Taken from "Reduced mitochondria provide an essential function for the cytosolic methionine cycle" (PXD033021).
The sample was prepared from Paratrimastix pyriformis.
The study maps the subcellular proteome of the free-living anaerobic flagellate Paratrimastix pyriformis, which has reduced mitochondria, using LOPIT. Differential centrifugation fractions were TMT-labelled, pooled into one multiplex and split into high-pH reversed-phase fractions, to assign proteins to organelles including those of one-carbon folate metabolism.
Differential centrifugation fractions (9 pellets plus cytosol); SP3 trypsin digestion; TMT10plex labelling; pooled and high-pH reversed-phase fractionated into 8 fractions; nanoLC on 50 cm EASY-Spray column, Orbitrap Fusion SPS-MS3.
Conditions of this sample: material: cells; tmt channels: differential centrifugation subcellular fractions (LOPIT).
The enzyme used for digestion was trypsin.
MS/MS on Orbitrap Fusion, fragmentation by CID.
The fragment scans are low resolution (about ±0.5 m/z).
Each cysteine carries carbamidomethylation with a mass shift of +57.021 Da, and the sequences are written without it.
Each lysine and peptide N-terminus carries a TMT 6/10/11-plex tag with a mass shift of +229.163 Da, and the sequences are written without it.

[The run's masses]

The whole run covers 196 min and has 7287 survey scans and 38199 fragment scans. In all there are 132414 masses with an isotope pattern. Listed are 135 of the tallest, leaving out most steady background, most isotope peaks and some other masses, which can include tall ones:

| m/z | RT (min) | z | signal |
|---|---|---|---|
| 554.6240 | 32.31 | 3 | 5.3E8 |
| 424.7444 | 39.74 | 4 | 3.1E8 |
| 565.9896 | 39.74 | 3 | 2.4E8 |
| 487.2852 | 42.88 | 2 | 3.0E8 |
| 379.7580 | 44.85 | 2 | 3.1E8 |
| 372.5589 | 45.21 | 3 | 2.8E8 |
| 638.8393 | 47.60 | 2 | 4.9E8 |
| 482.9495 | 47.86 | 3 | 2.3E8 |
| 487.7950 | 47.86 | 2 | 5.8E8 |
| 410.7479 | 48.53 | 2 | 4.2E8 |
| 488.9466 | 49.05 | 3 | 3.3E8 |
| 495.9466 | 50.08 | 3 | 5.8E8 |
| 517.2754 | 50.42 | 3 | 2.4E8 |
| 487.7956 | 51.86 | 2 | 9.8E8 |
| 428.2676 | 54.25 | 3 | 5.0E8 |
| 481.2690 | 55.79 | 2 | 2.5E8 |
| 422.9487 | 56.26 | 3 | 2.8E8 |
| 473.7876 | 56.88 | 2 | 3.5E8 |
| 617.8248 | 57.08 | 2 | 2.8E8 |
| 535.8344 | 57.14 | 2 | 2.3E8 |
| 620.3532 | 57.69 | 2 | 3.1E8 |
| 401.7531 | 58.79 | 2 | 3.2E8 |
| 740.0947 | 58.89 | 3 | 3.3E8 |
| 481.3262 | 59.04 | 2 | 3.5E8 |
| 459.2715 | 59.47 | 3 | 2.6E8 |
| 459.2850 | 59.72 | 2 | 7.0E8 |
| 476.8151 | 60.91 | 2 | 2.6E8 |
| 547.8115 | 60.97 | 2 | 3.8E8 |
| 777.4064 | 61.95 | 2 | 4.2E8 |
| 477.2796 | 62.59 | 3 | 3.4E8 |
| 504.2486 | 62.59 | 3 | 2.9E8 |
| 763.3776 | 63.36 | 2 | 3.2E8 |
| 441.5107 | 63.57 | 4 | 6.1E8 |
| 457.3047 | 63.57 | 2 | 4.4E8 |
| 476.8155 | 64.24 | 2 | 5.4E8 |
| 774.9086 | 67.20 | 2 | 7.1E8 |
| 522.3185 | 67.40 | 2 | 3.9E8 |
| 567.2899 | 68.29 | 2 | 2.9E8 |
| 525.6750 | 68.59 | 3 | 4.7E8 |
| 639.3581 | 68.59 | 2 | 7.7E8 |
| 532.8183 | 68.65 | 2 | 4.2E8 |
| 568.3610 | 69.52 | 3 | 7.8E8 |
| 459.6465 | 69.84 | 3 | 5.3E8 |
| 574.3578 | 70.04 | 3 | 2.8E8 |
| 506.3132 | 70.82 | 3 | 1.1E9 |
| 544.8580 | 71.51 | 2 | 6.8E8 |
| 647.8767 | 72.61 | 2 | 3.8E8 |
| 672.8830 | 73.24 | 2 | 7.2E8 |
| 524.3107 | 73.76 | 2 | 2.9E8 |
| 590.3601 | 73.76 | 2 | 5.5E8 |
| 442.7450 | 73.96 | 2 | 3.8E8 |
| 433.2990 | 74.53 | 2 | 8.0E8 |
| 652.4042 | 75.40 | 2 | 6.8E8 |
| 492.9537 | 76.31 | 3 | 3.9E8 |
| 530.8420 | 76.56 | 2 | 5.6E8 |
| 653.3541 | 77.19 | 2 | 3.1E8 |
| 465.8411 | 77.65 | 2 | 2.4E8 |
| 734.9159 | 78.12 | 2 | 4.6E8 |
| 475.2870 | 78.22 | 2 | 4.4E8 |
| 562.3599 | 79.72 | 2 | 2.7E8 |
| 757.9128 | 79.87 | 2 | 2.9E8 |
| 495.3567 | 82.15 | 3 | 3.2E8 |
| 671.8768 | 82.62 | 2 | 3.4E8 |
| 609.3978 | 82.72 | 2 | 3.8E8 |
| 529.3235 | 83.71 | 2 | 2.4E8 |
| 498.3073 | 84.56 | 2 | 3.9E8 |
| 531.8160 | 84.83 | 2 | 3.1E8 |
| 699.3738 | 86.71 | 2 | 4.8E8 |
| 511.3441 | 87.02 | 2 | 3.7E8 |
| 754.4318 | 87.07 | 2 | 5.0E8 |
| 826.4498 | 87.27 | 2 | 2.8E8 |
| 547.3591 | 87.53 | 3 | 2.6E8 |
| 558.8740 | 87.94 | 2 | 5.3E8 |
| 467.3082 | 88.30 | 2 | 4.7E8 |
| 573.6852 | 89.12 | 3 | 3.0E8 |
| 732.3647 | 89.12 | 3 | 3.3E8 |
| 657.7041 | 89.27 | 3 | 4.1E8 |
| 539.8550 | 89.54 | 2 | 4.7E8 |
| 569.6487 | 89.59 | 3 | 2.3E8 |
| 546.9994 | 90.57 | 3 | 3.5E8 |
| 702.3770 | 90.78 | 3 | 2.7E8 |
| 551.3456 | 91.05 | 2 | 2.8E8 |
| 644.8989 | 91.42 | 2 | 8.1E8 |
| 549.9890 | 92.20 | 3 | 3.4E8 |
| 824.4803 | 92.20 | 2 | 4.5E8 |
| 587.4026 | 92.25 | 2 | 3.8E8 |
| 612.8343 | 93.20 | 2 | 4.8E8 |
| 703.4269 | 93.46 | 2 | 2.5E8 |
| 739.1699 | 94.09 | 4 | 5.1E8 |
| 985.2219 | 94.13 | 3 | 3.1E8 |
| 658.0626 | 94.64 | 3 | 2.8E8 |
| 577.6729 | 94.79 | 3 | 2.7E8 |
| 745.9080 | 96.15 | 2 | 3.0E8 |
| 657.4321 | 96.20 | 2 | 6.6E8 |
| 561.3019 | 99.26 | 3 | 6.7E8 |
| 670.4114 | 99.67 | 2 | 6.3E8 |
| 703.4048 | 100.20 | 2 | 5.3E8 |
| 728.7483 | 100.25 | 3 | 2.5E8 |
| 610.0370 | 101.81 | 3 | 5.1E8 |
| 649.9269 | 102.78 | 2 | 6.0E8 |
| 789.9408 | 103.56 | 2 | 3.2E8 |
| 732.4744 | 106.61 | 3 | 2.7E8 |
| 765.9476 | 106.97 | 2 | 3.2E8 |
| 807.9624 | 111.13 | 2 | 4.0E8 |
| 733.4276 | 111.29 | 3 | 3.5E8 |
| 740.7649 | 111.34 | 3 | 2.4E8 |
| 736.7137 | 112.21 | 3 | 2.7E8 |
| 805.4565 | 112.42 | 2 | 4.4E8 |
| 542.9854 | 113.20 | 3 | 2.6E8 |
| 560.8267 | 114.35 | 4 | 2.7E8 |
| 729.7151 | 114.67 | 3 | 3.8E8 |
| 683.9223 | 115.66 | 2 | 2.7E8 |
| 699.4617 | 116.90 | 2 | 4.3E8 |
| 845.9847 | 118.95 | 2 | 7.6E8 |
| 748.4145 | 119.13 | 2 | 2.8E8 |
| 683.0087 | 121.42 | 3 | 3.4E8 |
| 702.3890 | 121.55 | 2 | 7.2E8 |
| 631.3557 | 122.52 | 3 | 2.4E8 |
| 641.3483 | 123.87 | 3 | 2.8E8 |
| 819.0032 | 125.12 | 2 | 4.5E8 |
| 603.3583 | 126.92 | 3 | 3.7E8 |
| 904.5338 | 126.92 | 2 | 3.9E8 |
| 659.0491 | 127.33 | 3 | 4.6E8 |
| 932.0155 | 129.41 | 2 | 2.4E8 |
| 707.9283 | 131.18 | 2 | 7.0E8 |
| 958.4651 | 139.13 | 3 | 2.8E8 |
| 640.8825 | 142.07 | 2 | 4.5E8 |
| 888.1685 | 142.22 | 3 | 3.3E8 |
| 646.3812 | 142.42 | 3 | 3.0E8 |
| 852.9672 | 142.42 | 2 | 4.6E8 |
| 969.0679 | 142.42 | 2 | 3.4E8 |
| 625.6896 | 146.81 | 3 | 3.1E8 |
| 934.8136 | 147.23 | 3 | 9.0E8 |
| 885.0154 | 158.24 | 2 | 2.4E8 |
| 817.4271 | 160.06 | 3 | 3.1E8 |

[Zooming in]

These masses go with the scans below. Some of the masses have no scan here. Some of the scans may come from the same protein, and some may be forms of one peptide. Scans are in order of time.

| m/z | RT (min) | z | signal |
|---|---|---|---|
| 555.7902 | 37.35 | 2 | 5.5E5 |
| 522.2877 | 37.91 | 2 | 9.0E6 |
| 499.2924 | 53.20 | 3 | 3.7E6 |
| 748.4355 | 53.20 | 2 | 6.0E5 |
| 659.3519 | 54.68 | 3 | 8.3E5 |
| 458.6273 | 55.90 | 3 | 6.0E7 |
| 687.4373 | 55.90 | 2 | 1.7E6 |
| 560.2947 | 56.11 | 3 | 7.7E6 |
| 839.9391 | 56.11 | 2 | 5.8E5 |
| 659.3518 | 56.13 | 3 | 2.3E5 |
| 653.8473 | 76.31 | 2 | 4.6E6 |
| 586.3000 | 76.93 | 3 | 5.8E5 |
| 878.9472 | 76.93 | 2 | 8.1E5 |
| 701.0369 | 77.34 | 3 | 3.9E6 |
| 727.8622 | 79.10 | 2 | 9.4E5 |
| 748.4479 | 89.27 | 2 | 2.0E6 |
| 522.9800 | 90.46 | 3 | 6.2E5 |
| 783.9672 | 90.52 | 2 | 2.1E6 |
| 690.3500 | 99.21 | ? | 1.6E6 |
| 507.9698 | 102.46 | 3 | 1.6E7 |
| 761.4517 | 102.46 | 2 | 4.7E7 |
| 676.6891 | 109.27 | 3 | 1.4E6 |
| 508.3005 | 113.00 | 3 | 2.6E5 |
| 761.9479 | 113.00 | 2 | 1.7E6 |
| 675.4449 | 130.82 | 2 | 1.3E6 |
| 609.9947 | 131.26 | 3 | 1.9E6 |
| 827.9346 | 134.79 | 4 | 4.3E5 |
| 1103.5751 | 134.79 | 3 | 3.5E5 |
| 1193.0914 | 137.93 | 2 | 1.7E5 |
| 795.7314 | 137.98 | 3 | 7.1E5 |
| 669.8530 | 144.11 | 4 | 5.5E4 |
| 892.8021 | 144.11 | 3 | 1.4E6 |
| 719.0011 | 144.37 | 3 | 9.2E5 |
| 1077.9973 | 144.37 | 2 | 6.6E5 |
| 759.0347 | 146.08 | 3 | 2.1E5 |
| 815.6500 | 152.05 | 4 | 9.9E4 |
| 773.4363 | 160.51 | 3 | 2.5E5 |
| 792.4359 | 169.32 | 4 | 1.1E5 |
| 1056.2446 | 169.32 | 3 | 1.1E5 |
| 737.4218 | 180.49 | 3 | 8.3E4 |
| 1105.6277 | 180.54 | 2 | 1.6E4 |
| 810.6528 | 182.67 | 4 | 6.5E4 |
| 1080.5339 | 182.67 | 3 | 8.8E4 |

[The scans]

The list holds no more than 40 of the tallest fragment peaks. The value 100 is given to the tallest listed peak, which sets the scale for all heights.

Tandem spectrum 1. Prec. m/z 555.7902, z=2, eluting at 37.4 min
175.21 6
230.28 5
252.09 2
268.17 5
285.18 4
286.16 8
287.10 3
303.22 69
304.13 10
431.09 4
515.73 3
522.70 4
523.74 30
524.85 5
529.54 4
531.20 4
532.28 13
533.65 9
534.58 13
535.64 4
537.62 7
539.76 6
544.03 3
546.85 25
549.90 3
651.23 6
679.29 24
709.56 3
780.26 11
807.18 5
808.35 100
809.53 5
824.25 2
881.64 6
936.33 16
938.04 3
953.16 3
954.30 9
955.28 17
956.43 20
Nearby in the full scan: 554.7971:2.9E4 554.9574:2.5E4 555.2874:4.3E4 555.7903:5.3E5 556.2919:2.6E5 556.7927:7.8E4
Proposed peptides:
#1 GGSTFEQR [almost certain]
Annotated peaks:
175.21 6 y1
230.28 5 n/a
252.09 2 n/a
268.17 5 n/a
285.18 4 y2-H2O
286.16 8 y2-NH3
287.10 3 n/a
303.22 69 y2
304.13 10 n/a
431.09 4 b3
515.73 3 n/a
522.70 4 n/a
523.74 30 n/a
524.85 5 n/a
529.54 4 n/a
531.20 4 n/a
532.28 13 b4
533.65 9 n/a
534.58 13 n/a
535.64 4 n/a
537.62 7 n/a
539.76 6 n/a
544.03 3 n/a
546.85 25 prec-H2O^2
549.90 3 n/a
651.23 6 n/a
679.29 24 b5
709.56 3 n/a
780.26 11 n/a
807.18 5 n/a
808.35 100 b6
809.53 5 b6 isotope
824.25 2 y7
881.64 6 n/a
936.33 16 b7
938.04 3 n/a
953.16 3 n/a
954.30 9 n/a
955.28 17 n/a
956.43 20 n/a

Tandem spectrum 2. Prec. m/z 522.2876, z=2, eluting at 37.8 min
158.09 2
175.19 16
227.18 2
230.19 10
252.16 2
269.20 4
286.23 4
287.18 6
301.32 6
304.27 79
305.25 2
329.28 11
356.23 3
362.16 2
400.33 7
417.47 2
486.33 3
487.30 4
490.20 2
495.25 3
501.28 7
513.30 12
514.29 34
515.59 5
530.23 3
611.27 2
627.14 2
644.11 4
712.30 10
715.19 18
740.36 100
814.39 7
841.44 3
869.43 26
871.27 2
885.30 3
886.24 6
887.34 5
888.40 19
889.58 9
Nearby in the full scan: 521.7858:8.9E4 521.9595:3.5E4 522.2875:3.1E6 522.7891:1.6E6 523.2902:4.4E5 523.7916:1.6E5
Proposed peptides:
#1 VANPEER [almost certain]
Annotated peaks:
158.09 2 y1-NH3
175.19 16 y1
227.18 2 n/a
230.19 10 n/a
252.16 2 n/a
269.20 4 n/a
286.23 4 y2-H2O
287.18 6 y2-NH3
301.32 6 a1
304.27 79 y2
305.25 2 n/a
329.28 11 b1
356.23 3 n/a
362.16 2 n/a
400.33 7 b2
417.47 2 n/a
486.33 3 a3
487.30 4 n/a
490.20 2 n/a
495.25 3 n/a
501.28 7 n/a
513.30 12 prec-H2O^2
514.29 34 b3
515.59 5 n/a
530.23 3 y4
611.27 2 b4
627.14 2 n/a
644.11 4 n/a
712.30 10 a5
715.19 18 y6
740.36 100 b5
814.39 7 n/a
841.44 3 a6
869.43 26 b6
871.27 2 n/a
885.30 3 n/a
886.24 6 n/a
887.34 5 n/a
888.40 19 n/a
889.58 9 n/a

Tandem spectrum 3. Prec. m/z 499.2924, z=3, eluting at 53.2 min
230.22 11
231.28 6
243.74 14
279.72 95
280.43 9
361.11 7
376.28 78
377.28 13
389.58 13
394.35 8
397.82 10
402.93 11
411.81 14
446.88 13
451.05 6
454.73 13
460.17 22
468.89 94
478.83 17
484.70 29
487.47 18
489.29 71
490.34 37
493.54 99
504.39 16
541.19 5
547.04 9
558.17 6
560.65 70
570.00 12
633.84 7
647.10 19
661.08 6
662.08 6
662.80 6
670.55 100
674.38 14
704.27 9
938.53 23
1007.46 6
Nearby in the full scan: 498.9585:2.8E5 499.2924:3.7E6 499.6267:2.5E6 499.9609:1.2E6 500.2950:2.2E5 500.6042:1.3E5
Proposed peptides:
#1 RGDYTNALK [almost certain]
Annotated peaks:
230.22 11 n/a
231.28 6 n/a
243.74 14 n/a
279.72 95 b3^2
280.43 9 n/a
361.11 7 b4^2
376.28 78 y1
377.28 13 y1 isotope
389.58 13 n/a
394.35 8 n/a
397.82 10 n/a
402.93 11 b5-H2O^2
411.81 14 b5^2
446.88 13 n/a
451.05 6 n/a
454.73 13 n/a
460.17 22 b6-NH3^2 or b6-H2O^2
468.89 94 b6^2
478.83 17 n/a
484.70 29 n/a
487.47 18 n/a
489.29 71 y2
490.34 37 n/a
493.54 99 prec-H2O^3
504.39 16 b7^2
541.19 5 b3-NH3
547.04 9 n/a
558.17 6 b3
560.65 70 b8^2
570.00 12 n/a
633.84 7 n/a
647.10 19 n/a
661.08 6 n/a
662.08 6 n/a
662.80 6 n/a
670.55 100 n/a
674.38 14 y4
704.27 9 n/a
938.53 23 y6
1007.46 6 b7

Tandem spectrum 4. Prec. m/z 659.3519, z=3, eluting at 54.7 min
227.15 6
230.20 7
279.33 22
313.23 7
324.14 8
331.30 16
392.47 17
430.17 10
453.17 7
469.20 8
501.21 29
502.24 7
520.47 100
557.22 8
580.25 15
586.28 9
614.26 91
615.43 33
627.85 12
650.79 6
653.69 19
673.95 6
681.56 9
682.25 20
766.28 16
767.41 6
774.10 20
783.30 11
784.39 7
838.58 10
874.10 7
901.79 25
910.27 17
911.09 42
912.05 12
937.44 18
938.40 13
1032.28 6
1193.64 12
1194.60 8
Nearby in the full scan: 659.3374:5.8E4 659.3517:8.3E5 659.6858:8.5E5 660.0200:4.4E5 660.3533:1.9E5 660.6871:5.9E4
Proposed peptides:
#1 AEAIPPEAGQPEPERR [almost certain]
Annotated peaks:
227.15 6 n/a
230.20 7 n/a
279.33 22 y4^2
313.23 7 y2-H2O
324.14 8 n/a
331.30 16 y2
392.47 17 n/a
430.17 10 b2
453.17 7 n/a
469.20 8 b7^2
501.21 29 b3
502.24 7 b3 isotope
520.47 100 y9^2
557.22 8 y4
580.25 15 n/a
586.28 9 a4
614.26 91 b4
615.43 33 b4 isotope
627.85 12 n/a
650.79 6 n/a
653.69 19 n/a
673.95 6 n/a
681.56 9 n/a
682.25 20 y12^2
766.28 16 y6-NH3
767.41 6 y6-NH3 isotope
774.10 20 y14^2
783.30 11 y6
784.39 7 y6 isotope
838.58 10 y15^2
874.10 7 n/a
901.79 25 b15^2
910.27 17 n/a
911.09 42 n/a
912.05 12 n/a
937.44 18 b7
938.40 13 b7 isotope
1032.28 6 n/a
1193.64 12 b10
1194.60 8 b10 isotope

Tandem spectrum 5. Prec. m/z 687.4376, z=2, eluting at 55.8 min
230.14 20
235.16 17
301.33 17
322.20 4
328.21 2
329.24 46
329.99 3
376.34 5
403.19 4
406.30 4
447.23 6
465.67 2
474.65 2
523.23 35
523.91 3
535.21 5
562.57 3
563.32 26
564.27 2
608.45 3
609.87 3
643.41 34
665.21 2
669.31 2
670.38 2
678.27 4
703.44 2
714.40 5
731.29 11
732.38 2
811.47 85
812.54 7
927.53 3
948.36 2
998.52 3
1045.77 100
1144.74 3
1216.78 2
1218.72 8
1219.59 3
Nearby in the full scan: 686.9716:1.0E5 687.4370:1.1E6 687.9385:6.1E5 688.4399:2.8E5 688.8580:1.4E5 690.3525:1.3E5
Proposed peptides:
#1 VPHPAPVAK [almost certain]
Annotated peaks:
230.14 20 n/a
235.16 17 n/a
301.33 17 a1
322.20 4 y4^2
328.21 2 n/a
329.24 46 b1
329.99 3 n/a
376.34 5 y1
403.19 4 n/a
406.30 4 y6^2
447.23 6 y2
465.67 2 n/a
474.65 2 n/a
523.23 35 y8^2
523.91 3 n/a
535.21 5 a3
562.57 3 n/a
563.32 26 b3
564.27 2 b3 isotope
608.45 3 n/a
609.87 3 n/a
643.41 34 y4
665.21 2 n/a
669.31 2 n/a
670.38 2 n/a
678.27 4 n/a
703.44 2 a5
714.40 5 y5
731.29 11 b5
732.38 2 b5 isotope
811.47 85 y6
812.54 7 y6 isotope
927.53 3 b7
948.36 2 n/a
998.52 3 b8
1045.77 100 y8
1144.74 3 n/a
1216.78 2 n/a
1218.72 8 n/a
1219.59 3 n/a

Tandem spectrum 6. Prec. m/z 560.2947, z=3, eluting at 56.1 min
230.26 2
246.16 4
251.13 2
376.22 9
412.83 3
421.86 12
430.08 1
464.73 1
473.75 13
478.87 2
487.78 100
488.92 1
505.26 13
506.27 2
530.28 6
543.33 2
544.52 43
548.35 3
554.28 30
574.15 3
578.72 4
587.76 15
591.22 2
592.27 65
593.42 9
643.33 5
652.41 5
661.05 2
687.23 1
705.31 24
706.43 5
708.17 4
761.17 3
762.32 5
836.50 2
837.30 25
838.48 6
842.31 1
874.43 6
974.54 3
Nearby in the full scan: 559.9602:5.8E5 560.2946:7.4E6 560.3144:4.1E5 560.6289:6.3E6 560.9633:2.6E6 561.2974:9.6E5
Proposed peptides:
#1 EGEYEHLSEK [almost certain]
Annotated peaks:
230.26 2 n/a
246.16 4 n/a
251.13 2 n/a
376.22 9 y1
412.83 3 y5-H2O^2
421.86 12 y5^2
430.08 1 n/a
464.73 1 n/a
473.75 13 n/a
478.87 2 n/a
487.78 100 b6^2
488.92 1 n/a
505.26 13 y2
506.27 2 y2 isotope
530.28 6 n/a
543.33 2 n/a
544.52 43 b7^2
548.35 3 n/a
554.28 30 prec-H2O^3
574.15 3 n/a
578.72 4 b8-H2O^2
587.76 15 b8^2
591.22 2 n/a
592.27 65 y3
593.42 9 y3 isotope
643.33 5 b9-H2O^2
652.41 5 n/a
661.05 2 y9^2
687.23 1 n/a
705.31 24 y4
706.43 5 y4 isotope
708.17 4 b4
761.17 3 n/a
762.32 5 n/a
836.50 2 n/a
837.30 25 b5
838.48 6 b5 isotope
842.31 1 n/a
874.43 6 n/a
974.54 3 n/a

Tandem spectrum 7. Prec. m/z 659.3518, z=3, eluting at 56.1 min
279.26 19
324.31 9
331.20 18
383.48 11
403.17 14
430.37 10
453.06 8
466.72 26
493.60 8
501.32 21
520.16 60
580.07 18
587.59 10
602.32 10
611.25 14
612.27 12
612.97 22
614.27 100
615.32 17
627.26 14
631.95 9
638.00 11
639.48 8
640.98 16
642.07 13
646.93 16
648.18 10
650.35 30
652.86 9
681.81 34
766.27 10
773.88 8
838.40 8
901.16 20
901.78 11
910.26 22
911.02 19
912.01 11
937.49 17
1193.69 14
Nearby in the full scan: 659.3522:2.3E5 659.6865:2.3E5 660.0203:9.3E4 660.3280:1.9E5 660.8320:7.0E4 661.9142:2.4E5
Same precursor as scan 4. The peaks in common include scan 4's b10, b15^2, y2, y4^2, y9^2, y12^2, y14^2 and y15^2.
Proposed peptides:
#1 AEAIPPEAGQPEPERR [almost certain]
Annotated peaks:
279.26 19 y4^2
324.31 9 n/a
331.20 18 y2
383.48 11 n/a
403.17 14 n/a
430.37 10 b2
453.06 8 n/a
466.72 26 n/a
493.60 8 n/a
501.32 21 b3
520.16 60 y9^2
580.07 18 n/a
587.59 10 n/a
602.32 10 n/a
611.25 14 n/a
612.27 12 n/a
612.97 22 n/a
614.27 100 b4
615.32 17 b4 isotope
627.26 14 n/a
631.95 9 n/a
638.00 11 n/a
639.48 8 n/a
640.98 16 n/a
642.07 13 n/a
646.93 16 n/a
648.18 10 n/a
650.35 30 n/a
652.86 9 n/a
681.81 34 y12^2
766.27 10 y6-NH3
773.88 8 y14^2
838.40 8 y15^2
901.16 20 n/a
901.78 11 b15^2
910.26 22 n/a
911.02 19 n/a
912.01 11 n/a
937.49 17 b7
1193.69 14 b10

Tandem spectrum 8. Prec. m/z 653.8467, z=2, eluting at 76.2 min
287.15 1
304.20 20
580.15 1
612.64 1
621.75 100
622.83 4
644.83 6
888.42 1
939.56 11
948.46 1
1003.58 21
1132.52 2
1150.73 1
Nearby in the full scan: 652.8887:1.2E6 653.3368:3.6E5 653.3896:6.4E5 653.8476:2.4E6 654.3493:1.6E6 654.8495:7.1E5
Proposed peptides:
#1 EGLM[+15.9949]IVDER [almost certain]
Annotated peaks:
287.15 1 y2-NH3
304.20 20 y2
580.15 1 n/a
612.64 1 n/a
621.75 100 n/a
622.83 4 n/a
644.83 6 prec-H2O^2
888.42 1 b6
939.56 11 n/a
948.46 1 n/a
1003.58 21 b7
1132.52 2 b8
1150.73 1 n/a

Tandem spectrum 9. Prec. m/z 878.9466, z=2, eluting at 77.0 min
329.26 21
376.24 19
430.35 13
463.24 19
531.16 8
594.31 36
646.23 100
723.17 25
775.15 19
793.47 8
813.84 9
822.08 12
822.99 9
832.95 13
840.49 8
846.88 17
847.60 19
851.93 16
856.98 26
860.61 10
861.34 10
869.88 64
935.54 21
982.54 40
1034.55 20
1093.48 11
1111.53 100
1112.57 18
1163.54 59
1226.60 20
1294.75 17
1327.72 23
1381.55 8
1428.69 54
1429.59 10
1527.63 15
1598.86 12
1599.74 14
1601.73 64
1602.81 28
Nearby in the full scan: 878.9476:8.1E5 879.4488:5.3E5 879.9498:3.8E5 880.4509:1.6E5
Proposed peptides:
#1 VTTDECVEMSK [almost certain]
Annotated peaks:
329.26 21 b1
376.24 19 y1
430.35 13 b2
463.24 19 y2
531.16 8 b3
594.31 36 y3
646.23 100 b4
723.17 25 y4
775.15 19 n/a
793.47 8 n/a
813.84 9 n/a
822.08 12 n/a
822.99 9 n/a
832.95 13 n/a
840.49 8 n/a
846.88 17 n/a
847.60 19 n/a
851.93 16 n/a
856.98 26 n/a
860.61 10 n/a
861.34 10 n/a
869.88 64 prec-H2O^2
935.54 21 b6
982.54 40 y6
1034.55 20 b7
1093.48 11 y7-H2O
1111.53 100 y7
1112.57 18 y7 isotope
1163.54 59 b8
1226.60 20 y8
1294.75 17 b9
1327.72 23 y9
1381.55 8 b10
1428.69 54 y10
1429.59 10 y10 isotope
1527.63 15 n/a
1598.86 12 n/a
1599.74 14 n/a
1601.73 64 n/a
1602.81 28 n/a

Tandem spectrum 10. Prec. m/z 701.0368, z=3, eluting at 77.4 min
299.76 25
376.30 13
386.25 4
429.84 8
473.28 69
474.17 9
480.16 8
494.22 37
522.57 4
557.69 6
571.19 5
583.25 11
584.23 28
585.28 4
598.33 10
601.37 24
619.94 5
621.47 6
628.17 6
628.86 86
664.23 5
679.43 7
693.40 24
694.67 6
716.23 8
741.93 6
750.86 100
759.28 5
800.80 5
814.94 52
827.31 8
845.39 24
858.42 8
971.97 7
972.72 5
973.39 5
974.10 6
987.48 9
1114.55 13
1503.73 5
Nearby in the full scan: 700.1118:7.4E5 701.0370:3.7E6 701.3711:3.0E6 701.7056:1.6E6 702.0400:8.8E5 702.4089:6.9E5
Proposed peptides:
#1 RPDIFEGPDEDQPK [almost certain]
Annotated peaks:
299.76 25 b3^2
376.30 13 y1
386.25 4 b1
429.84 8 b5^2
473.28 69 y2
474.17 9 y2 isotope
480.16 8 n/a
494.22 37 b6^2
522.57 4 n/a
557.69 6 y8^2
571.19 5 b8^2
583.25 11 y3-H2O
584.23 28 y3-NH3
585.28 4 y3-NH3 isotope
598.33 10 b3
601.37 24 y3
619.94 5 b9-H2O^2
621.47 6 n/a
628.17 6 n/a
628.86 86 b9^2
664.23 5 n/a
679.43 7 n/a
693.40 24 b4-H2O or b10^2
694.67 6 n/a
716.23 8 y4
741.93 6 b11-H2O^2
750.86 100 b11^2
759.28 5 n/a
800.80 5 y12-H2O^2
814.94 52 b12^2
827.31 8 y5-H2O
845.39 24 y5
858.42 8 b5 or y13^2
971.97 7 n/a
972.72 5 n/a
973.39 5 n/a
974.10 6 n/a
987.48 9 b6
1114.55 13 y8
1503.73 5 y11

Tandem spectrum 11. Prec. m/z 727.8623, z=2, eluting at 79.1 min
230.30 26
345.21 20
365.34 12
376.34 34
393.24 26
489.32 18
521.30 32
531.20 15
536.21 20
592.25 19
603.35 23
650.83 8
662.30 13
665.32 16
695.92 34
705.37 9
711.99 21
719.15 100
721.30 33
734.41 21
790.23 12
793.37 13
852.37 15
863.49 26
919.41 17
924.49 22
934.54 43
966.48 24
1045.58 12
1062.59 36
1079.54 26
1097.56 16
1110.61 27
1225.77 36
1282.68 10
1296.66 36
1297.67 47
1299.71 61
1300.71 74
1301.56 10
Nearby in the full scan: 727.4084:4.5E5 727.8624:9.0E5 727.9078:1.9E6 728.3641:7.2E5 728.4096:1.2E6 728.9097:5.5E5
Proposed peptides: none found

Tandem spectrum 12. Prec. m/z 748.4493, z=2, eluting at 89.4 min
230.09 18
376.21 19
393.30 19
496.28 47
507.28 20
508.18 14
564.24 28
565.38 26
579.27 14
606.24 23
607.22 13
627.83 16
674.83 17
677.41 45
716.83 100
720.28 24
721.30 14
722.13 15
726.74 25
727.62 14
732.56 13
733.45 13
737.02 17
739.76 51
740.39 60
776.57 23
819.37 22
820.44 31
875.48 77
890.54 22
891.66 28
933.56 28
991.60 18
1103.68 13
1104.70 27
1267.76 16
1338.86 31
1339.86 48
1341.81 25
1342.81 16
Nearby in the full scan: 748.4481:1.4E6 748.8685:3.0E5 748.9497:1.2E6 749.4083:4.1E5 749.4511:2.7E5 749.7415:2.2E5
Proposed peptides:
#1 YNVNVLSTK [almost certain]
Annotated peaks:
230.09 18 n/a
376.21 19 y1
393.30 19 b1
496.28 47 n/a
507.28 20 b2
508.18 14 n/a
564.24 28 y3
565.38 26 n/a
579.27 14 n/a
606.24 23 b3
607.22 13 n/a
627.83 16 n/a
674.83 17 n/a
677.41 45 y4
716.83 100 n/a
720.28 24 b4
721.30 14 b4 isotope
722.13 15 n/a
726.74 25 n/a
727.62 14 n/a
732.56 13 n/a
733.45 13 n/a
737.02 17 n/a
739.76 51 prec-H2O^2
740.39 60 prec-NH3^2
776.57 23 y5
819.37 22 b5
820.44 31 n/a
875.48 77 n/a
890.54 22 y6
891.66 28 n/a
933.56 28 n/a
991.60 18 n/a
1103.68 13 y8
1104.70 27 n/a
1267.76 16 n/a
1338.86 31 n/a
1339.86 48 n/a
1341.81 25 n/a
1342.81 16 n/a

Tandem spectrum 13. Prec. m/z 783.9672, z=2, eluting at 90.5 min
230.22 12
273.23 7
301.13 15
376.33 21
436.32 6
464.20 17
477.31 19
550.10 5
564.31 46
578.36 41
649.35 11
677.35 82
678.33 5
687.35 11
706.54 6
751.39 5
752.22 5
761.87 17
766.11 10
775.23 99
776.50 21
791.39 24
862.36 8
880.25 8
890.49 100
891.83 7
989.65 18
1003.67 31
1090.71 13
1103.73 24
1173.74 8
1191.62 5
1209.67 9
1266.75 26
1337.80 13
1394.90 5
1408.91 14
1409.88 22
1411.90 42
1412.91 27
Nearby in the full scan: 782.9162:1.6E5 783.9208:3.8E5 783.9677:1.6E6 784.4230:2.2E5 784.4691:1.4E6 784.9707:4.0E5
Compared with scan 12, the neutral mass is about 71.04 Da heavier. Recurring here: that scan's y1, y3, y5 and y8. Moved by the same mass: scan 12's b1 to 464.20 (b2 here), b2 to 578.36 (b3 here), b4 to 791.39 (b5 here).
Proposed peptides:
#1 AYNVNVLSTK [almost certain]
Annotated peaks:
230.22 12 n/a
273.23 7 a1
301.13 15 b1
376.33 21 y1
436.32 6 a2
464.20 17 b2
477.31 19 y2
550.10 5 a3
564.31 46 y3
578.36 41 b3
649.35 11 a4
677.35 82 y4 or b4
678.33 5 n/a
687.35 11 n/a
706.54 6 n/a
751.39 5 n/a
752.22 5 n/a
761.87 17 n/a
766.11 10 n/a
775.23 99 prec-H2O^2
776.50 21 y5
791.39 24 b5
862.36 8 a6
880.25 8 n/a
890.49 100 y6 or b6
891.83 7 n/a
989.65 18 y7
1003.67 31 b7
1090.71 13 b8
1103.73 24 y8
1173.74 8 b9-H2O
1191.62 5 b9
1209.67 9 n/a
1266.75 26 y9
1337.80 13 n/a
1394.90 5 n/a
1408.91 14 n/a
1409.88 22 n/a
1411.90 42 n/a
1412.91 27 n/a

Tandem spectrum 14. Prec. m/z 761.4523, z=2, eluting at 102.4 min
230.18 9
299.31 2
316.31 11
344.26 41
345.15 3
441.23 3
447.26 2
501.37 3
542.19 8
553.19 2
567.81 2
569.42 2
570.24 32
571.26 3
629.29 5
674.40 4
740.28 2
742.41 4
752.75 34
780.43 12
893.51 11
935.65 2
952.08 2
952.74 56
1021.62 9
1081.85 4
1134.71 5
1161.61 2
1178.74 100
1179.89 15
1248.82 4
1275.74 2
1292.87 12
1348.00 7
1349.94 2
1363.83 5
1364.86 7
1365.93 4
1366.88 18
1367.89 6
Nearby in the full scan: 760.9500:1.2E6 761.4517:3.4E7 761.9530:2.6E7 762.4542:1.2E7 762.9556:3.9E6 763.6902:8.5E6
Proposed peptides:
#1 NPEPLLQLNVR [almost certain]
Annotated peaks:
230.18 9 n/a
299.31 2 n/a
316.31 11 a1
344.26 41 b1
345.15 3 n/a
441.23 3 b2
447.26 2 n/a
501.37 3 y4
542.19 8 a3
553.19 2 b3-NH3
567.81 2 n/a
569.42 2 n/a
570.24 32 b3
571.26 3 b3 isotope
629.29 5 y5
674.40 4 n/a
740.28 2 n/a
742.41 4 y6
752.75 34 prec-H2O^2
780.43 12 b5
893.51 11 b6
935.65 2 y8-NH3
952.08 2 n/a
952.74 56 y8
1021.62 9 b7
1081.85 4 y9
1134.71 5 b8
1161.61 2 y10-NH3
1178.74 100 y10
1179.89 15 y10 isotope
1248.82 4 b9
1275.74 2 n/a
1292.87 12 n/a
1348.00 7 b10
1349.94 2 n/a
1363.83 5 n/a
1364.86 7 n/a
1365.93 4 n/a
1366.88 18 n/a
1367.89 6 n/a

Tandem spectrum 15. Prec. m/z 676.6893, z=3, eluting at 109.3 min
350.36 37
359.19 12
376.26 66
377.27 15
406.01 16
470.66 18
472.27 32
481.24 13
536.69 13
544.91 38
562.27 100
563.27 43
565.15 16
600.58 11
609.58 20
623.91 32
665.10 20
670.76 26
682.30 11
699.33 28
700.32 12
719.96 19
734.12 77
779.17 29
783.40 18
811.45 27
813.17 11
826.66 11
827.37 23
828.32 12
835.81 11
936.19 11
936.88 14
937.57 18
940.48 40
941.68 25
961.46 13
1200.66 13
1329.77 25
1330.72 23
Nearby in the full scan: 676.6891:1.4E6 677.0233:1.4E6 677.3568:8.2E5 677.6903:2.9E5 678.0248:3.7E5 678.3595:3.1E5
Proposed peptides:
#1 EIPIEEMEEHWK [almost certain]
Annotated peaks:
350.36 37 y3^2
359.19 12 b1
376.26 66 y1
377.27 15 y1 isotope
406.01 16 n/a
470.66 18 b6^2
472.27 32 b2
481.24 13 n/a
536.69 13 b7^2 or y6-NH3^2
544.91 38 y6^2
562.27 100 y2
563.27 43 y2 isotope
565.15 16 n/a
600.58 11 n/a
609.58 20 y7^2
623.91 32 n/a
665.10 20 n/a
670.76 26 prec-H2O^3
682.30 11 b4 or y3-NH3
699.33 28 y3
700.32 12 y3 isotope
719.96 19 n/a
734.12 77 b10^2
779.17 29 y10^2
783.40 18 n/a
811.45 27 b5
813.17 11 n/a
826.66 11 n/a
827.37 23 b11^2
828.32 12 n/a
835.81 11 y11^2
936.19 11 n/a
936.88 14 n/a
937.57 18 n/a
940.48 40 b6
941.68 25 b6 isotope
961.46 13 n/a
1200.66 13 b8
1329.77 25 n/a
1330.72 23 n/a

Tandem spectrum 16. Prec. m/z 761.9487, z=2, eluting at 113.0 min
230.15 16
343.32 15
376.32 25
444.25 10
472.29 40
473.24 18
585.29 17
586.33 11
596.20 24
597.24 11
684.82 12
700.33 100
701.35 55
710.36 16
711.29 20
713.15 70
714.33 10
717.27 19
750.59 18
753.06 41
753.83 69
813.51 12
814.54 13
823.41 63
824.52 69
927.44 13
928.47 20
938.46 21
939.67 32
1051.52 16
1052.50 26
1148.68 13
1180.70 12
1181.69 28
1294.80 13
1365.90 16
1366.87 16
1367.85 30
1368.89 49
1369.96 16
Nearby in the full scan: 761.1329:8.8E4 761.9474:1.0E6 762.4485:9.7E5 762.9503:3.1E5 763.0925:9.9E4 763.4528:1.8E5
Proposed peptides:
#1 LEIDLNGYK [almost certain]
Annotated peaks:
230.15 16 n/a
343.32 15 b1
376.32 25 y1
444.25 10 a2
472.29 40 b2
473.24 18 n/a
585.29 17 b3
586.33 11 n/a
596.20 24 y3
597.24 11 y3 isotope
684.82 12 n/a
700.33 100 b4
701.35 55 b4 isotope
710.36 16 y4
711.29 20 n/a
713.15 70 n/a
714.33 10 n/a
717.27 19 n/a
750.59 18 n/a
753.06 41 prec-H2O^2
753.83 69 prec-NH3^2
813.51 12 b5
814.54 13 n/a
823.41 63 y5
824.52 69 n/a
927.44 13 b6
928.47 20 n/a
938.46 21 y6
939.67 32 n/a
1051.52 16 y7
1052.50 26 n/a
1148.68 13 n/a
1180.70 12 y8
1181.69 28 n/a
1294.80 13 n/a
1365.90 16 n/a
1366.87 16 n/a
1367.85 30 n/a
1368.89 49 n/a
1369.96 16 n/a

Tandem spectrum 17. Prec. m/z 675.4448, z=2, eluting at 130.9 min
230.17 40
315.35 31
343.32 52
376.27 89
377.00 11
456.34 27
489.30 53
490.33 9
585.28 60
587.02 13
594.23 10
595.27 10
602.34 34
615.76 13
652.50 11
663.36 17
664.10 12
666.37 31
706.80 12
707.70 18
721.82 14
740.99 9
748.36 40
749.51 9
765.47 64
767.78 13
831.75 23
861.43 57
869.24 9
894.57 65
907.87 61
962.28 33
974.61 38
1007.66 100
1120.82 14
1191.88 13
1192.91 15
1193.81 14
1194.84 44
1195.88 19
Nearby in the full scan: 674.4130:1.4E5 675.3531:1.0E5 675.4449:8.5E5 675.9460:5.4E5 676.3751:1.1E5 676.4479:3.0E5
Proposed peptides:
#1 IIEYLIK [almost certain]
Annotated peaks:
230.17 40 n/a
315.35 31 a1
343.32 52 b1
376.27 89 y1
377.00 11 n/a
456.34 27 b2
489.30 53 y2
490.33 9 y2 isotope
585.28 60 b3
587.02 13 n/a
594.23 10 n/a
595.27 10 n/a
602.34 34 y3
615.76 13 n/a
652.50 11 n/a
663.36 17 n/a
664.10 12 n/a
666.37 31 prec-H2O^2
706.80 12 n/a
707.70 18 n/a
721.82 14 n/a
740.99 9 n/a
748.36 40 b4
749.51 9 b4 isotope
765.47 64 y4
767.78 13 n/a
831.75 23 n/a
861.43 57 b5
869.24 9 n/a
894.57 65 y5
907.87 61 n/a
962.28 33 n/a
974.61 38 b6
1007.66 100 y6
1120.82 14 n/a
1191.88 13 n/a
1192.91 15 n/a
1193.81 14 n/a
1194.84 44 n/a
1195.88 19 n/a

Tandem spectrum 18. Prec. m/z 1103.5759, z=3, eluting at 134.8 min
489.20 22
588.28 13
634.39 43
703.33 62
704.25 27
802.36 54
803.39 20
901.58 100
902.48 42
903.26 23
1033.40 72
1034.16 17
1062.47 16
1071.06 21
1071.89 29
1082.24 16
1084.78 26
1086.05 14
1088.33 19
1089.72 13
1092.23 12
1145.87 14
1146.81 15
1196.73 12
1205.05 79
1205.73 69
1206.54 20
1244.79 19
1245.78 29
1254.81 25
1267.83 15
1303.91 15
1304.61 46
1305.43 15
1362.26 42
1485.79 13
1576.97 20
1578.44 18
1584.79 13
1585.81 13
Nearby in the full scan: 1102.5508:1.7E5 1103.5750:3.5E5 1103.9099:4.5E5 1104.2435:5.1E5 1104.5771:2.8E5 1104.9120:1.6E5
Proposed peptides:
#1 MGAVDVVPFVPVANVTTDECVEMSKR [highly likely]
Annotated peaks:
489.20 22 b3
588.28 13 b4
634.39 43 y8^2
703.33 62 b5
704.25 27 b5 isotope
802.36 54 b6
803.39 20 b6 isotope
901.58 100 b7
902.48 42 b7 isotope
903.26 23 n/a
1033.40 72 y16^2
1034.16 17 n/a
1062.47 16 n/a
1071.06 21 n/a
1071.89 29 n/a
1082.24 16 n/a
1084.78 26 n/a
1086.05 14 b19^2
1088.33 19 n/a
1089.72 13 n/a
1092.23 12 n/a
1145.87 14 n/a
1146.81 15 n/a
1196.73 12 n/a
1205.05 79 y19^2
1205.73 69 n/a
1206.54 20 n/a
1244.79 19 b10
1245.78 29 n/a
1254.81 25 n/a
1267.83 15 n/a
1303.91 15 y21^2
1304.61 46 n/a
1305.43 15 n/a
1362.26 42 n/a
1485.79 13 n/a
1576.97 20 n/a
1578.44 18 n/a
1584.79 13 y11
1585.81 13 y11 isotope

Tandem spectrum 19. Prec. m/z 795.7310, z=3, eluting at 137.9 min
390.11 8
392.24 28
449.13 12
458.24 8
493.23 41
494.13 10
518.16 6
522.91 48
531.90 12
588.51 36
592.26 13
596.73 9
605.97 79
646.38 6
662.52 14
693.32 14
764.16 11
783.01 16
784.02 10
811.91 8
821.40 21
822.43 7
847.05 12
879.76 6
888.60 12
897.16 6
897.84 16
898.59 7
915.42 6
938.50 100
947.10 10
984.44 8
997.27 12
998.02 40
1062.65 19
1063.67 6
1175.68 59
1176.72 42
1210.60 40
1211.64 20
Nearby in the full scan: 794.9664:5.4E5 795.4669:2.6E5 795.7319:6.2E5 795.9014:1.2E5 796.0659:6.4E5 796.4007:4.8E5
Proposed peptides:
#1 PDFGPATFLPEYGATVTGCR [almost certain]
Annotated peaks:
390.11 8 n/a
392.24 28 y3
449.13 12 n/a
458.24 8 b7^2
493.23 41 y4
494.13 10 y4 isotope
518.16 6 n/a
522.91 48 n/a
531.90 12 b8^2
588.51 36 b9^2
592.26 13 y5
596.73 9 n/a
605.97 79 y11^2
646.38 6 b4
662.52 14 y12^2
693.32 14 y6
764.16 11 n/a
783.01 16 b12^2
784.02 10 n/a
811.91 8 b13^2
821.40 21 y8
822.43 7 n/a
847.05 12 b14^2
879.76 6 n/a
888.60 12 b15-H2O^2
897.16 6 n/a
897.84 16 b15^2
898.59 7 n/a
915.42 6 b7
938.50 100 n/a
947.10 10 b16^2
984.44 8 y9
997.27 12 n/a
998.02 40 n/a
1062.65 19 b8
1063.67 6 b8 isotope
1175.68 59 b9
1176.72 42 b9 isotope
1210.60 40 y11
1211.64 20 y11 isotope

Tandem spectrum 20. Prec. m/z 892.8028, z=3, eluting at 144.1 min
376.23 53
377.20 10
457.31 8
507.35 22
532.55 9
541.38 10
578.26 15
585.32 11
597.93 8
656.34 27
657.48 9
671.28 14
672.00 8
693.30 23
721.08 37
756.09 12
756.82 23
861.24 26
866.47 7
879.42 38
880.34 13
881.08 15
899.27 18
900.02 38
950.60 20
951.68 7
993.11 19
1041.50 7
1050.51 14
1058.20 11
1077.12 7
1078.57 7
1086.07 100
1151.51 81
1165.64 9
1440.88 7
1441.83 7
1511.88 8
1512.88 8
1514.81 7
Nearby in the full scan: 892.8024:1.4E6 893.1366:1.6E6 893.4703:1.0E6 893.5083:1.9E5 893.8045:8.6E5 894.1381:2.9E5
Proposed peptides:
#1 GAVQAPLNTMEVASQAWDAMK [almost certain]
Annotated peaks:
376.23 53 y1
377.20 10 y1 isotope
457.31 8 b3
507.35 22 y2
532.55 9 n/a
541.38 10 b9^2
578.26 15 y3
585.32 11 b4
597.93 8 b10-H2O^2
656.34 27 b5
657.48 9 b5 isotope
671.28 14 b11^2
672.00 8 n/a
693.30 23 y4
721.08 37 b12^2
756.09 12 n/a
756.82 23 b13^2
861.24 26 n/a
866.47 7 b7
879.42 38 y5
880.34 13 y5 isotope
881.08 15 n/a
899.27 18 b16^2
900.02 38 n/a
950.60 20 y6
951.68 7 y6 isotope
993.11 19 n/a
1041.50 7 n/a
1050.51 14 b18^2
1058.20 11 n/a
1077.12 7 n/a
1078.57 7 y7
1086.07 100 n/a
1151.51 81 b20^2
1165.64 9 y8
1440.88 7 b12
1441.83 7 b12 isotope
1511.88 8 b13
1512.88 8 b13 isotope
1514.81 7 n/a

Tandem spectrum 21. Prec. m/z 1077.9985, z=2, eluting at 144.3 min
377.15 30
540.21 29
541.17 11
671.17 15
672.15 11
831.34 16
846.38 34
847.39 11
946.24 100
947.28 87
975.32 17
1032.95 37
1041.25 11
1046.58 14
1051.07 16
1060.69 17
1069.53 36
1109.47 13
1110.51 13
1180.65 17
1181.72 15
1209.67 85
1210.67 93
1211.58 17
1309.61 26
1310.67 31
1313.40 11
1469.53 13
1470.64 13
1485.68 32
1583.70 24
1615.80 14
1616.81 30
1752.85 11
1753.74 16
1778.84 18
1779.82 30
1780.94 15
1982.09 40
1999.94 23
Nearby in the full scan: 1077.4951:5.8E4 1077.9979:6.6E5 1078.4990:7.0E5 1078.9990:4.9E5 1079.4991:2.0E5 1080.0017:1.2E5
Proposed peptides:
#1 FYMCDYAECLGILDR [almost certain]
Annotated peaks:
377.15 30 b1
540.21 29 b2
541.17 11 b2 isotope
671.17 15 b3
672.15 11 n/a
831.34 16 b4
846.38 34 y7
847.39 11 y7 isotope
946.24 100 b5
947.28 87 n/a
975.32 17 y8
1032.95 37 n/a
1041.25 11 n/a
1046.58 14 y9
1051.07 16 n/a
1060.69 17 n/a
1069.53 36 n/a
1109.47 13 b6
1110.51 13 n/a
1180.65 17 b7
1181.72 15 b7 isotope
1209.67 85 y10
1210.67 93 n/a
1211.58 17 n/a
1309.61 26 b8
1310.67 31 n/a
1313.40 11 n/a
1469.53 13 b9
1470.64 13 b9 isotope
1485.68 32 n/a
1583.70 24 n/a
1615.80 14 y13
1616.81 30 n/a
1752.85 11 b12
1753.74 16 n/a
1778.84 18 y14
1779.82 30 n/a
1780.94 15 n/a
1982.09 40 n/a
1999.94 23 n/a

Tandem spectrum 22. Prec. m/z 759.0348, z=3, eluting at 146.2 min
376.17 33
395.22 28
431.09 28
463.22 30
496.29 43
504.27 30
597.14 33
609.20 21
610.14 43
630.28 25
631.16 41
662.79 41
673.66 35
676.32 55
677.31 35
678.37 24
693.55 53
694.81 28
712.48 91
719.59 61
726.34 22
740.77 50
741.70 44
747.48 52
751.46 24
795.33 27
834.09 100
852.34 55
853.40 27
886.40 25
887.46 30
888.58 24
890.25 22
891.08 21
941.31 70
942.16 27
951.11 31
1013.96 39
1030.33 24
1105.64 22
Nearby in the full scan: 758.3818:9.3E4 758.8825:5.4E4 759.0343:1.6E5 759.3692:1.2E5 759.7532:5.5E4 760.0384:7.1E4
Proposed peptides:
#1 M[+15.9949]ASCGAALGEMVGWLTYGR [highly likely]
Annotated peaks:
376.17 33 n/a
395.22 28 y3
431.09 28 n/a
463.22 30 n/a
496.29 43 y4
504.27 30 b8^2
597.14 33 b10^2
609.20 21 y5
610.14 43 n/a
630.28 25 n/a
631.16 41 n/a
662.79 41 b11^2
673.66 35 n/a
676.32 55 n/a
677.31 35 n/a
678.37 24 n/a
693.55 53 n/a
694.81 28 n/a
712.48 91 b12^2
719.59 61 n/a
726.34 22 n/a
740.77 50 b13^2
741.70 44 n/a
747.48 52 n/a
751.46 24 n/a
795.33 27 y6
834.09 100 b14^2
852.34 55 y7
853.40 27 y7 isotope
886.40 25 n/a
887.46 30 n/a
888.58 24 n/a
890.25 22 b15^2
891.08 21 n/a
941.31 70 b16^2
942.16 27 n/a
951.11 31 n/a
1013.96 39 n/a
1030.33 24 n/a
1105.64 22 n/a

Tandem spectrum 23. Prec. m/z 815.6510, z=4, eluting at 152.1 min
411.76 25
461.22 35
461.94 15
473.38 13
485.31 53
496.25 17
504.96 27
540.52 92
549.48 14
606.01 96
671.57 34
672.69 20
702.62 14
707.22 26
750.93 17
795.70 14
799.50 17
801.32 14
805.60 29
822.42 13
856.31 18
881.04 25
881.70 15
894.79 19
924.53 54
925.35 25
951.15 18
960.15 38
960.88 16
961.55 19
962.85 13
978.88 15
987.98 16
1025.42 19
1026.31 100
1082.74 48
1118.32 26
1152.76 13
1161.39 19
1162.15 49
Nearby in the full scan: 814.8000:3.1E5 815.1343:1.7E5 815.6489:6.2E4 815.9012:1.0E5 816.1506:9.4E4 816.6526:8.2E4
Proposed peptides:
#1 SPAPGGGSVSALMASCGAALGEM[+15.9949]VGW[+3.9949]LTYGR [less likely]
Annotated peaks:
411.76 25 n/a
461.22 35 n/a
461.94 15 n/a
473.38 13 n/a
485.31 53 b3
496.25 17 y4
504.96 27 n/a
540.52 92 n/a
549.48 14 n/a
606.01 96 b12^2
671.57 34 n/a
672.69 20 n/a
702.62 14 n/a
707.22 26 n/a
750.93 17 n/a
795.70 14 n/a
799.50 17 y6
801.32 14 y15^2
805.60 29 n/a
822.42 13 b8-H2O
856.31 18 y7
881.04 25 y16^2
881.70 15 n/a
894.79 19 b18^2
924.53 54 y17^2
925.35 25 n/a
951.15 18 n/a
960.15 38 y18^2
960.88 16 n/a
961.55 19 n/a
962.85 13 n/a
978.88 15 n/a
987.98 16 n/a
1025.42 19 y19^2
1026.31 100 b10
1082.74 48 n/a
1118.32 26 n/a
1152.76 13 n/a
1161.39 19 y22^2
1162.15 49 n/a

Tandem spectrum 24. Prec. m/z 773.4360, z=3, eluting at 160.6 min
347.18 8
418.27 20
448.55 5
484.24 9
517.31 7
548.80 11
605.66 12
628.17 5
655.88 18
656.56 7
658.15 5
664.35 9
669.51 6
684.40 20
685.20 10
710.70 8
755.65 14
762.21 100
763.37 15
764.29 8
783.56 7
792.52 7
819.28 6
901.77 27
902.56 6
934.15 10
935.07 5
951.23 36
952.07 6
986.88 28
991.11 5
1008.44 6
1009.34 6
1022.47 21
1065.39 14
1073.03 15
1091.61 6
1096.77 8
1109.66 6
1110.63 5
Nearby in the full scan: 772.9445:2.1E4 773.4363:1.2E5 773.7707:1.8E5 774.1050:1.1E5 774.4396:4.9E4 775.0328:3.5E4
Proposed peptides:
#1 NVLINLAEITDTQFVAATR [highly likely]
Annotated peaks:
347.18 8 y3
418.27 20 y4
448.55 5 n/a
484.24 9 n/a
517.31 7 y5
548.80 11 b8^2
605.66 12 b9^2
628.17 5 n/a
655.88 18 b10^2
656.56 7 n/a
658.15 5 n/a
664.35 9 y6
669.51 6 b4
684.40 20 n/a
685.20 10 n/a
710.70 8 n/a
755.65 14 n/a
762.21 100 n/a
763.37 15 n/a
764.29 8 n/a
783.56 7 b5
792.52 7 y7
819.28 6 n/a
901.77 27 b14^2
902.56 6 n/a
934.15 10 n/a
935.07 5 n/a
951.23 36 b15^2
952.07 6 n/a
986.88 28 b16^2
991.11 5 n/a
1008.44 6 y9
1009.34 6 n/a
1022.47 21 b17^2
1065.39 14 n/a
1073.03 15 b18^2
1091.61 6 y10-H2O
1096.77 8 b8
1109.66 6 y10
1110.63 5 y10 isotope

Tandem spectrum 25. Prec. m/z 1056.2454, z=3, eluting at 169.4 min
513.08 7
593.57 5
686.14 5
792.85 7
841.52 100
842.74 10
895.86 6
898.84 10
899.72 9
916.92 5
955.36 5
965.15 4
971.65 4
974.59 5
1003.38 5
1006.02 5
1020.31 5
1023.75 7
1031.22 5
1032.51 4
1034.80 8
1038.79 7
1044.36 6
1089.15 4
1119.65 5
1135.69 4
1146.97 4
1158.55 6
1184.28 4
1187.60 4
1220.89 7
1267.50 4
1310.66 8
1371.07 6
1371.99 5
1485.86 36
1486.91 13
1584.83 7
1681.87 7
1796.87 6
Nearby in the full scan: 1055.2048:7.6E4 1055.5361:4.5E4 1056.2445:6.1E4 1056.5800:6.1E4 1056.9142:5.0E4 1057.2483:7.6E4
Proposed peptides:
#1 EIPPPFIYAIDPPPGITGPELDTMK [highly likely]
Annotated peaks:
513.08 7 n/a
593.57 5 n/a
686.14 5 n/a
792.85 7 y13^2
841.52 100 y14^2
842.74 10 n/a
895.86 6 n/a
898.84 10 y15^2
899.72 9 n/a
916.92 5 n/a
955.36 5 n/a
965.15 4 b16-H2O^2
971.65 4 n/a
974.59 5 n/a
1003.38 5 n/a
1006.02 5 n/a
1020.31 5 n/a
1023.75 7 b7
1031.22 5 n/a
1032.51 4 n/a
1034.80 8 n/a
1038.79 7 n/a
1044.36 6 n/a
1089.15 4 n/a
1119.65 5 y8
1135.69 4 n/a
1146.97 4 n/a
1158.55 6 n/a
1184.28 4 n/a
1187.60 4 n/a
1220.89 7 n/a
1267.50 4 n/a
1310.66 8 n/a
1371.07 6 n/a
1371.99 5 n/a
1485.86 36 b11
1486.91 13 b11 isotope
1584.83 7 y13
1681.87 7 y14
1796.87 6 y15

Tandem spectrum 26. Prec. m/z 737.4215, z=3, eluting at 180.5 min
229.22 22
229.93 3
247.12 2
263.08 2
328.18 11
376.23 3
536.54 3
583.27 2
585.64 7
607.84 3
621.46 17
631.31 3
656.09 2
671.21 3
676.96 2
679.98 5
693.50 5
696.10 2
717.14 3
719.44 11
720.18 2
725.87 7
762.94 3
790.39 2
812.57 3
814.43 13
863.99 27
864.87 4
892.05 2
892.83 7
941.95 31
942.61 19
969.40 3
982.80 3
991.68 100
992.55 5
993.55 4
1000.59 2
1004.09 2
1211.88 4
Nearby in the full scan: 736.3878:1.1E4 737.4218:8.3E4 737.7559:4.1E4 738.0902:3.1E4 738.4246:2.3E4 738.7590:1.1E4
Proposed peptides:
#1 EEAATLGVAVAGSELVGVVPL [highly likely]
Annotated peaks:
229.22 22 y2
229.93 3 n/a
247.12 2 n/a
263.08 2 n/a
328.18 11 y3
376.23 3 n/a
536.54 3 n/a
583.27 2 y6
585.64 7 n/a
607.84 3 n/a
621.46 17 b11^2
631.31 3 n/a
656.09 2 n/a
671.21 3 n/a
676.96 2 n/a
679.98 5 n/a
693.50 5 b13^2
696.10 2 n/a
717.14 3 n/a
719.44 11 n/a
720.18 2 n/a
725.87 7 n/a
762.94 3 n/a
790.39 2 n/a
812.57 3 n/a
814.43 13 b15^2
863.99 27 b16^2
864.87 4 n/a
892.05 2 n/a
892.83 7 n/a
941.95 31 b18^2
942.61 19 n/a
969.40 3 y10
982.80 3 n/a
991.68 100 b19^2
992.55 5 n/a
993.55 4 n/a
1000.59 2 b8
1004.09 2 n/a
1211.88 4 n/a

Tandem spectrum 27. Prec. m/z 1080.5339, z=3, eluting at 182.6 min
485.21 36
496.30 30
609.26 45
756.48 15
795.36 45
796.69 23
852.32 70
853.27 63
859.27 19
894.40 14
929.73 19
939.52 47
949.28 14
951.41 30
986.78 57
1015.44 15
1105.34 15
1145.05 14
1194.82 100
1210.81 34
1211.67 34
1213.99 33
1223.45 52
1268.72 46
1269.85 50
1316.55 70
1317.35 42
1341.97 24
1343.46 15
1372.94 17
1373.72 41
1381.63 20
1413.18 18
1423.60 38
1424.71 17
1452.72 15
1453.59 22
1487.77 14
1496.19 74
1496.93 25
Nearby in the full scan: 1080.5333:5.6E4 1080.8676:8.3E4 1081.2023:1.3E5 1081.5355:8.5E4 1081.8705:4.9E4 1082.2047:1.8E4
Against scan 22, the neutral mass is about 964.50 Da heavier. Recurring here: scan 22's y4, y5, y6 and y7. Shifted by that mass, divided by the ion's charge: scan 22's b8^2 to 986.78 (b20^2 here), b11^2 to 1145.05 (b23^2 here), b12^2 to 1194.82 (b24^2 here), b13^2 to 1223.45 (b25^2 here), b14^2 to 1316.55 (b26^2 here).
Proposed peptides:
#1 SPAPGGGSVSALMASCGAALGEMVGWLTYGR [highly likely]
Annotated peaks:
485.21 36 b3
496.30 30 y4
609.26 45 y5
756.48 15 n/a
795.36 45 y6
796.69 23 n/a
852.32 70 y7
853.27 63 n/a
859.27 19 b17^2
894.40 14 b18^2
929.73 19 b19^2
939.52 47 b9
949.28 14 n/a
951.41 30 y8
986.78 57 b20^2
1015.44 15 y19^2 or b21^2
1105.34 15 n/a
1145.05 14 b23^2
1194.82 100 b24^2
1210.81 34 b12
1211.67 34 n/a
1213.99 33 n/a
1223.45 52 b25^2
1268.72 46 y11
1269.85 50 n/a
1316.55 70 b26^2
1317.35 42 n/a
1341.97 24 n/a
1343.46 15 n/a
1372.94 17 b27^2
1373.72 41 n/a
1381.63 20 y12
1413.18 18 n/a
1423.60 38 b28^2
1424.71 17 n/a
1452.72 15 y13
1453.59 22 y30-H2O^2 or y30-NH3^2
1487.77 14 n/a
1496.19 74 n/a
1496.93 25 n/a

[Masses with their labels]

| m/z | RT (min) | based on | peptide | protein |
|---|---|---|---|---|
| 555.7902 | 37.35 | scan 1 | GGSTFEQR | Splicing factor 3A subunit 1 (A0ABQ8UUG1) |
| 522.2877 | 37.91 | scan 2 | VANPEER | Formimidoyltransferase-cyclodeaminase (A0ABQ8U6W1) |
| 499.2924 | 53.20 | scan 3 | RGDYTNALK | COP9 signalosome complex subunit 1 (A0ABQ8UWF7) |
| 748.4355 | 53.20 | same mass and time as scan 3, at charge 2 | RGDYTNALK | COP9 signalosome complex subunit 1 (A0ABQ8UWF7) |
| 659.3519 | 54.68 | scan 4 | AEAIPPEAGQPEPERR | COP9 signalosome complex subunit 1 (A0ABQ8UWF7) |
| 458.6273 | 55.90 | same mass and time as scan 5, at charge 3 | VPHPAPVAK | Formimidoyltransferase-cyclodeaminase (A0ABQ8U6W1) |
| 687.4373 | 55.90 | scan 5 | VPHPAPVAK | Formimidoyltransferase-cyclodeaminase (A0ABQ8U6W1) |
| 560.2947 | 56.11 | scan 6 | EGEYEHLSEK | Formimidoyltransferase-cyclodeaminase (A0ABQ8U6W1) |
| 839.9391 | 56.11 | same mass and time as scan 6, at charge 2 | EGEYEHLSEK | Formimidoyltransferase-cyclodeaminase (A0ABQ8U6W1) |
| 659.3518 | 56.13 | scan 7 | AEAIPPEAGQPEPERR | COP9 signalosome complex subunit 1 (A0ABQ8UWF7) |
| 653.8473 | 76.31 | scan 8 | EGLM[+15.9949]IVDER | Formimidoyltransferase-cyclodeaminase (A0ABQ8U6W1) |
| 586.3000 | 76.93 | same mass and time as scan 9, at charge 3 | VTTDECVEMSK | Formimidoyltransferase-cyclodeaminase (A0ABQ8U6W1) |
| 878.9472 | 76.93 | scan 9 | VTTDECVEMSK | Formimidoyltransferase-cyclodeaminase (A0ABQ8U6W1) |
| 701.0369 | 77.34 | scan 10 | RPDIFEGPDEDQPK | Splicing factor 3A subunit 1 (A0ABQ8UUG1) |
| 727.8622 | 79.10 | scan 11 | unassigned | - |
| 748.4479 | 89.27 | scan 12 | YNVNVLSTK | Formimidoyltransferase-cyclodeaminase (A0ABQ8U6W1) |
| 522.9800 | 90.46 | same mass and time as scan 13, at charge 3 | AYNVNVLSTK | Formimidoyltransferase-cyclodeaminase (A0ABQ8U6W1) |
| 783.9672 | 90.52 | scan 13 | AYNVNVLSTK | Formimidoyltransferase-cyclodeaminase (A0ABQ8U6W1) |
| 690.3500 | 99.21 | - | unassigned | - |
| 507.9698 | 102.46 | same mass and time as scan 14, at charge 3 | NPEPLLQLNVR | Formimidoyltransferase-cyclodeaminase (A0ABQ8U6W1) |
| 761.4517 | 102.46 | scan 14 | NPEPLLQLNVR | Formimidoyltransferase-cyclodeaminase (A0ABQ8U6W1) |
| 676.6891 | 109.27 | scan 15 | EIPIEEMEEHWK | Splicing factor 3A subunit 1 (A0ABQ8UUG1) |
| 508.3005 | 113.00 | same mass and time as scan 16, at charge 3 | LEIDLNGYK | COP9 signalosome complex subunit 1 (A0ABQ8UWF7) |
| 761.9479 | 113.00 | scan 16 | LEIDLNGYK | COP9 signalosome complex subunit 1 (A0ABQ8UWF7) |
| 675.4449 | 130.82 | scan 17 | IIEYLIK | Formimidoyltransferase-cyclodeaminase (A0ABQ8U6W1) |
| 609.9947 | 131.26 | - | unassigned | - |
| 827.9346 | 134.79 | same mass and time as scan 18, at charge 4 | MGAVDVVPFVPVANVTTDECVEMSKR | Formimidoyltransferase-cyclodeaminase (A0ABQ8U6W1) |
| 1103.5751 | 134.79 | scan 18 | MGAVDVVPFVPVANVTTDECVEMSKR | Formimidoyltransferase-cyclodeaminase (A0ABQ8U6W1) |
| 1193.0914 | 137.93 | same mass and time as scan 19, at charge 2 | PDFGPATFLPEYGATVTGCR | Formimidoyltransferase-cyclodeaminase (A0ABQ8U6W1) |
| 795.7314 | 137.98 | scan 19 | PDFGPATFLPEYGATVTGCR | Formimidoyltransferase-cyclodeaminase (A0ABQ8U6W1) |
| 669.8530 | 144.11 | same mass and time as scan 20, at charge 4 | GAVQAPLNTMEVASQAWDAMK | Formimidoyltransferase-cyclodeaminase (A0ABQ8U6W1) |
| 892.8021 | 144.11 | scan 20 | GAVQAPLNTMEVASQAWDAMK | Formimidoyltransferase-cyclodeaminase (A0ABQ8U6W1) |
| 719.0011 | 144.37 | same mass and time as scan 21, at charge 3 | FYMCDYAECLGILDR | COP9 signalosome complex subunit 1 (A0ABQ8UWF7) |
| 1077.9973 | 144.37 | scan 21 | FYMCDYAECLGILDR | COP9 signalosome complex subunit 1 (A0ABQ8UWF7) |
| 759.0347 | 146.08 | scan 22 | M[+15.9949]ASCGAALGEMVGWLTYGR | Formimidoyltransferase-cyclodeaminase (A0ABQ8U6W1) |
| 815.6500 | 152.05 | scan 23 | SPAPGGGSVSALMASCGAALGEM[+15.9949]VGW[+3.9949]LTYGR (only a guess) | Formimidoyltransferase-cyclodeaminase (A0ABQ8U6W1), if the peptide is right |
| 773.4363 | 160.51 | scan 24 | NVLINLAEITDTQFVAATR | Formimidoyltransferase-cyclodeaminase (A0ABQ8U6W1) |
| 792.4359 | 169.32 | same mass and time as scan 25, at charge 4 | EIPPPFIYAIDPPPGITGPELDTMK | Splicing factor 3A subunit 1 (A0ABQ8UUG1) |
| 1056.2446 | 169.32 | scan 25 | EIPPPFIYAIDPPPGITGPELDTMK | Splicing factor 3A subunit 1 (A0ABQ8UUG1) |
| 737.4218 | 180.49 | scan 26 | EEAATLGVAVAGSELVGVVPL | Formimidoyltransferase-cyclodeaminase (A0ABQ8U6W1) |
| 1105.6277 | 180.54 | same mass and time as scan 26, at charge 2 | EEAATLGVAVAGSELVGVVPL | Formimidoyltransferase-cyclodeaminase (A0ABQ8U6W1) |
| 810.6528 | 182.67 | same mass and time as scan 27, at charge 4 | SPAPGGGSVSALMASCGAALGEMVGWLTYGR | Formimidoyltransferase-cyclodeaminase (A0ABQ8U6W1) |
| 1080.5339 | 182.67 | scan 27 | SPAPGGGSVSALMASCGAALGEMVGWLTYGR | Formimidoyltransferase-cyclodeaminase (A0ABQ8U6W1) |

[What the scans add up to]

- Scans 1, 10, 15 and 25: 4 peptides of Splicing factor 3A subunit 1 (PAPYR_782, A0ABQ8UUG1). These scans cover residues 33-40, 113-137, 285-296 and 338-351 of its 537 residues.
- Scans 2, 5, 6, 8, 9, 12, 13, 14, 17, 18, 19, 20, 22, 24, 26 and 27: 16 peptides of Formimidoyltransferase-cyclodeaminase (PAPYR_10839, A0ABQ8U6W1). These scans cover residues 85-110, 143-152, 160-179, 184-193, 255-275, 289-297, 321-338, 348-378, 422-428, 438-458, 489-507 and 532-540 of its 540 residues. Scan 23 may belong here too.
- Scans 3, 4, 7, 16 and 21: 4 peptides of COP9 signalosome complex subunit 1 (PAPYR_806, A0ABQ8UWF7). These scans cover residues 131-139, 161-169, 211-226 and 317-331 of its 373 residues.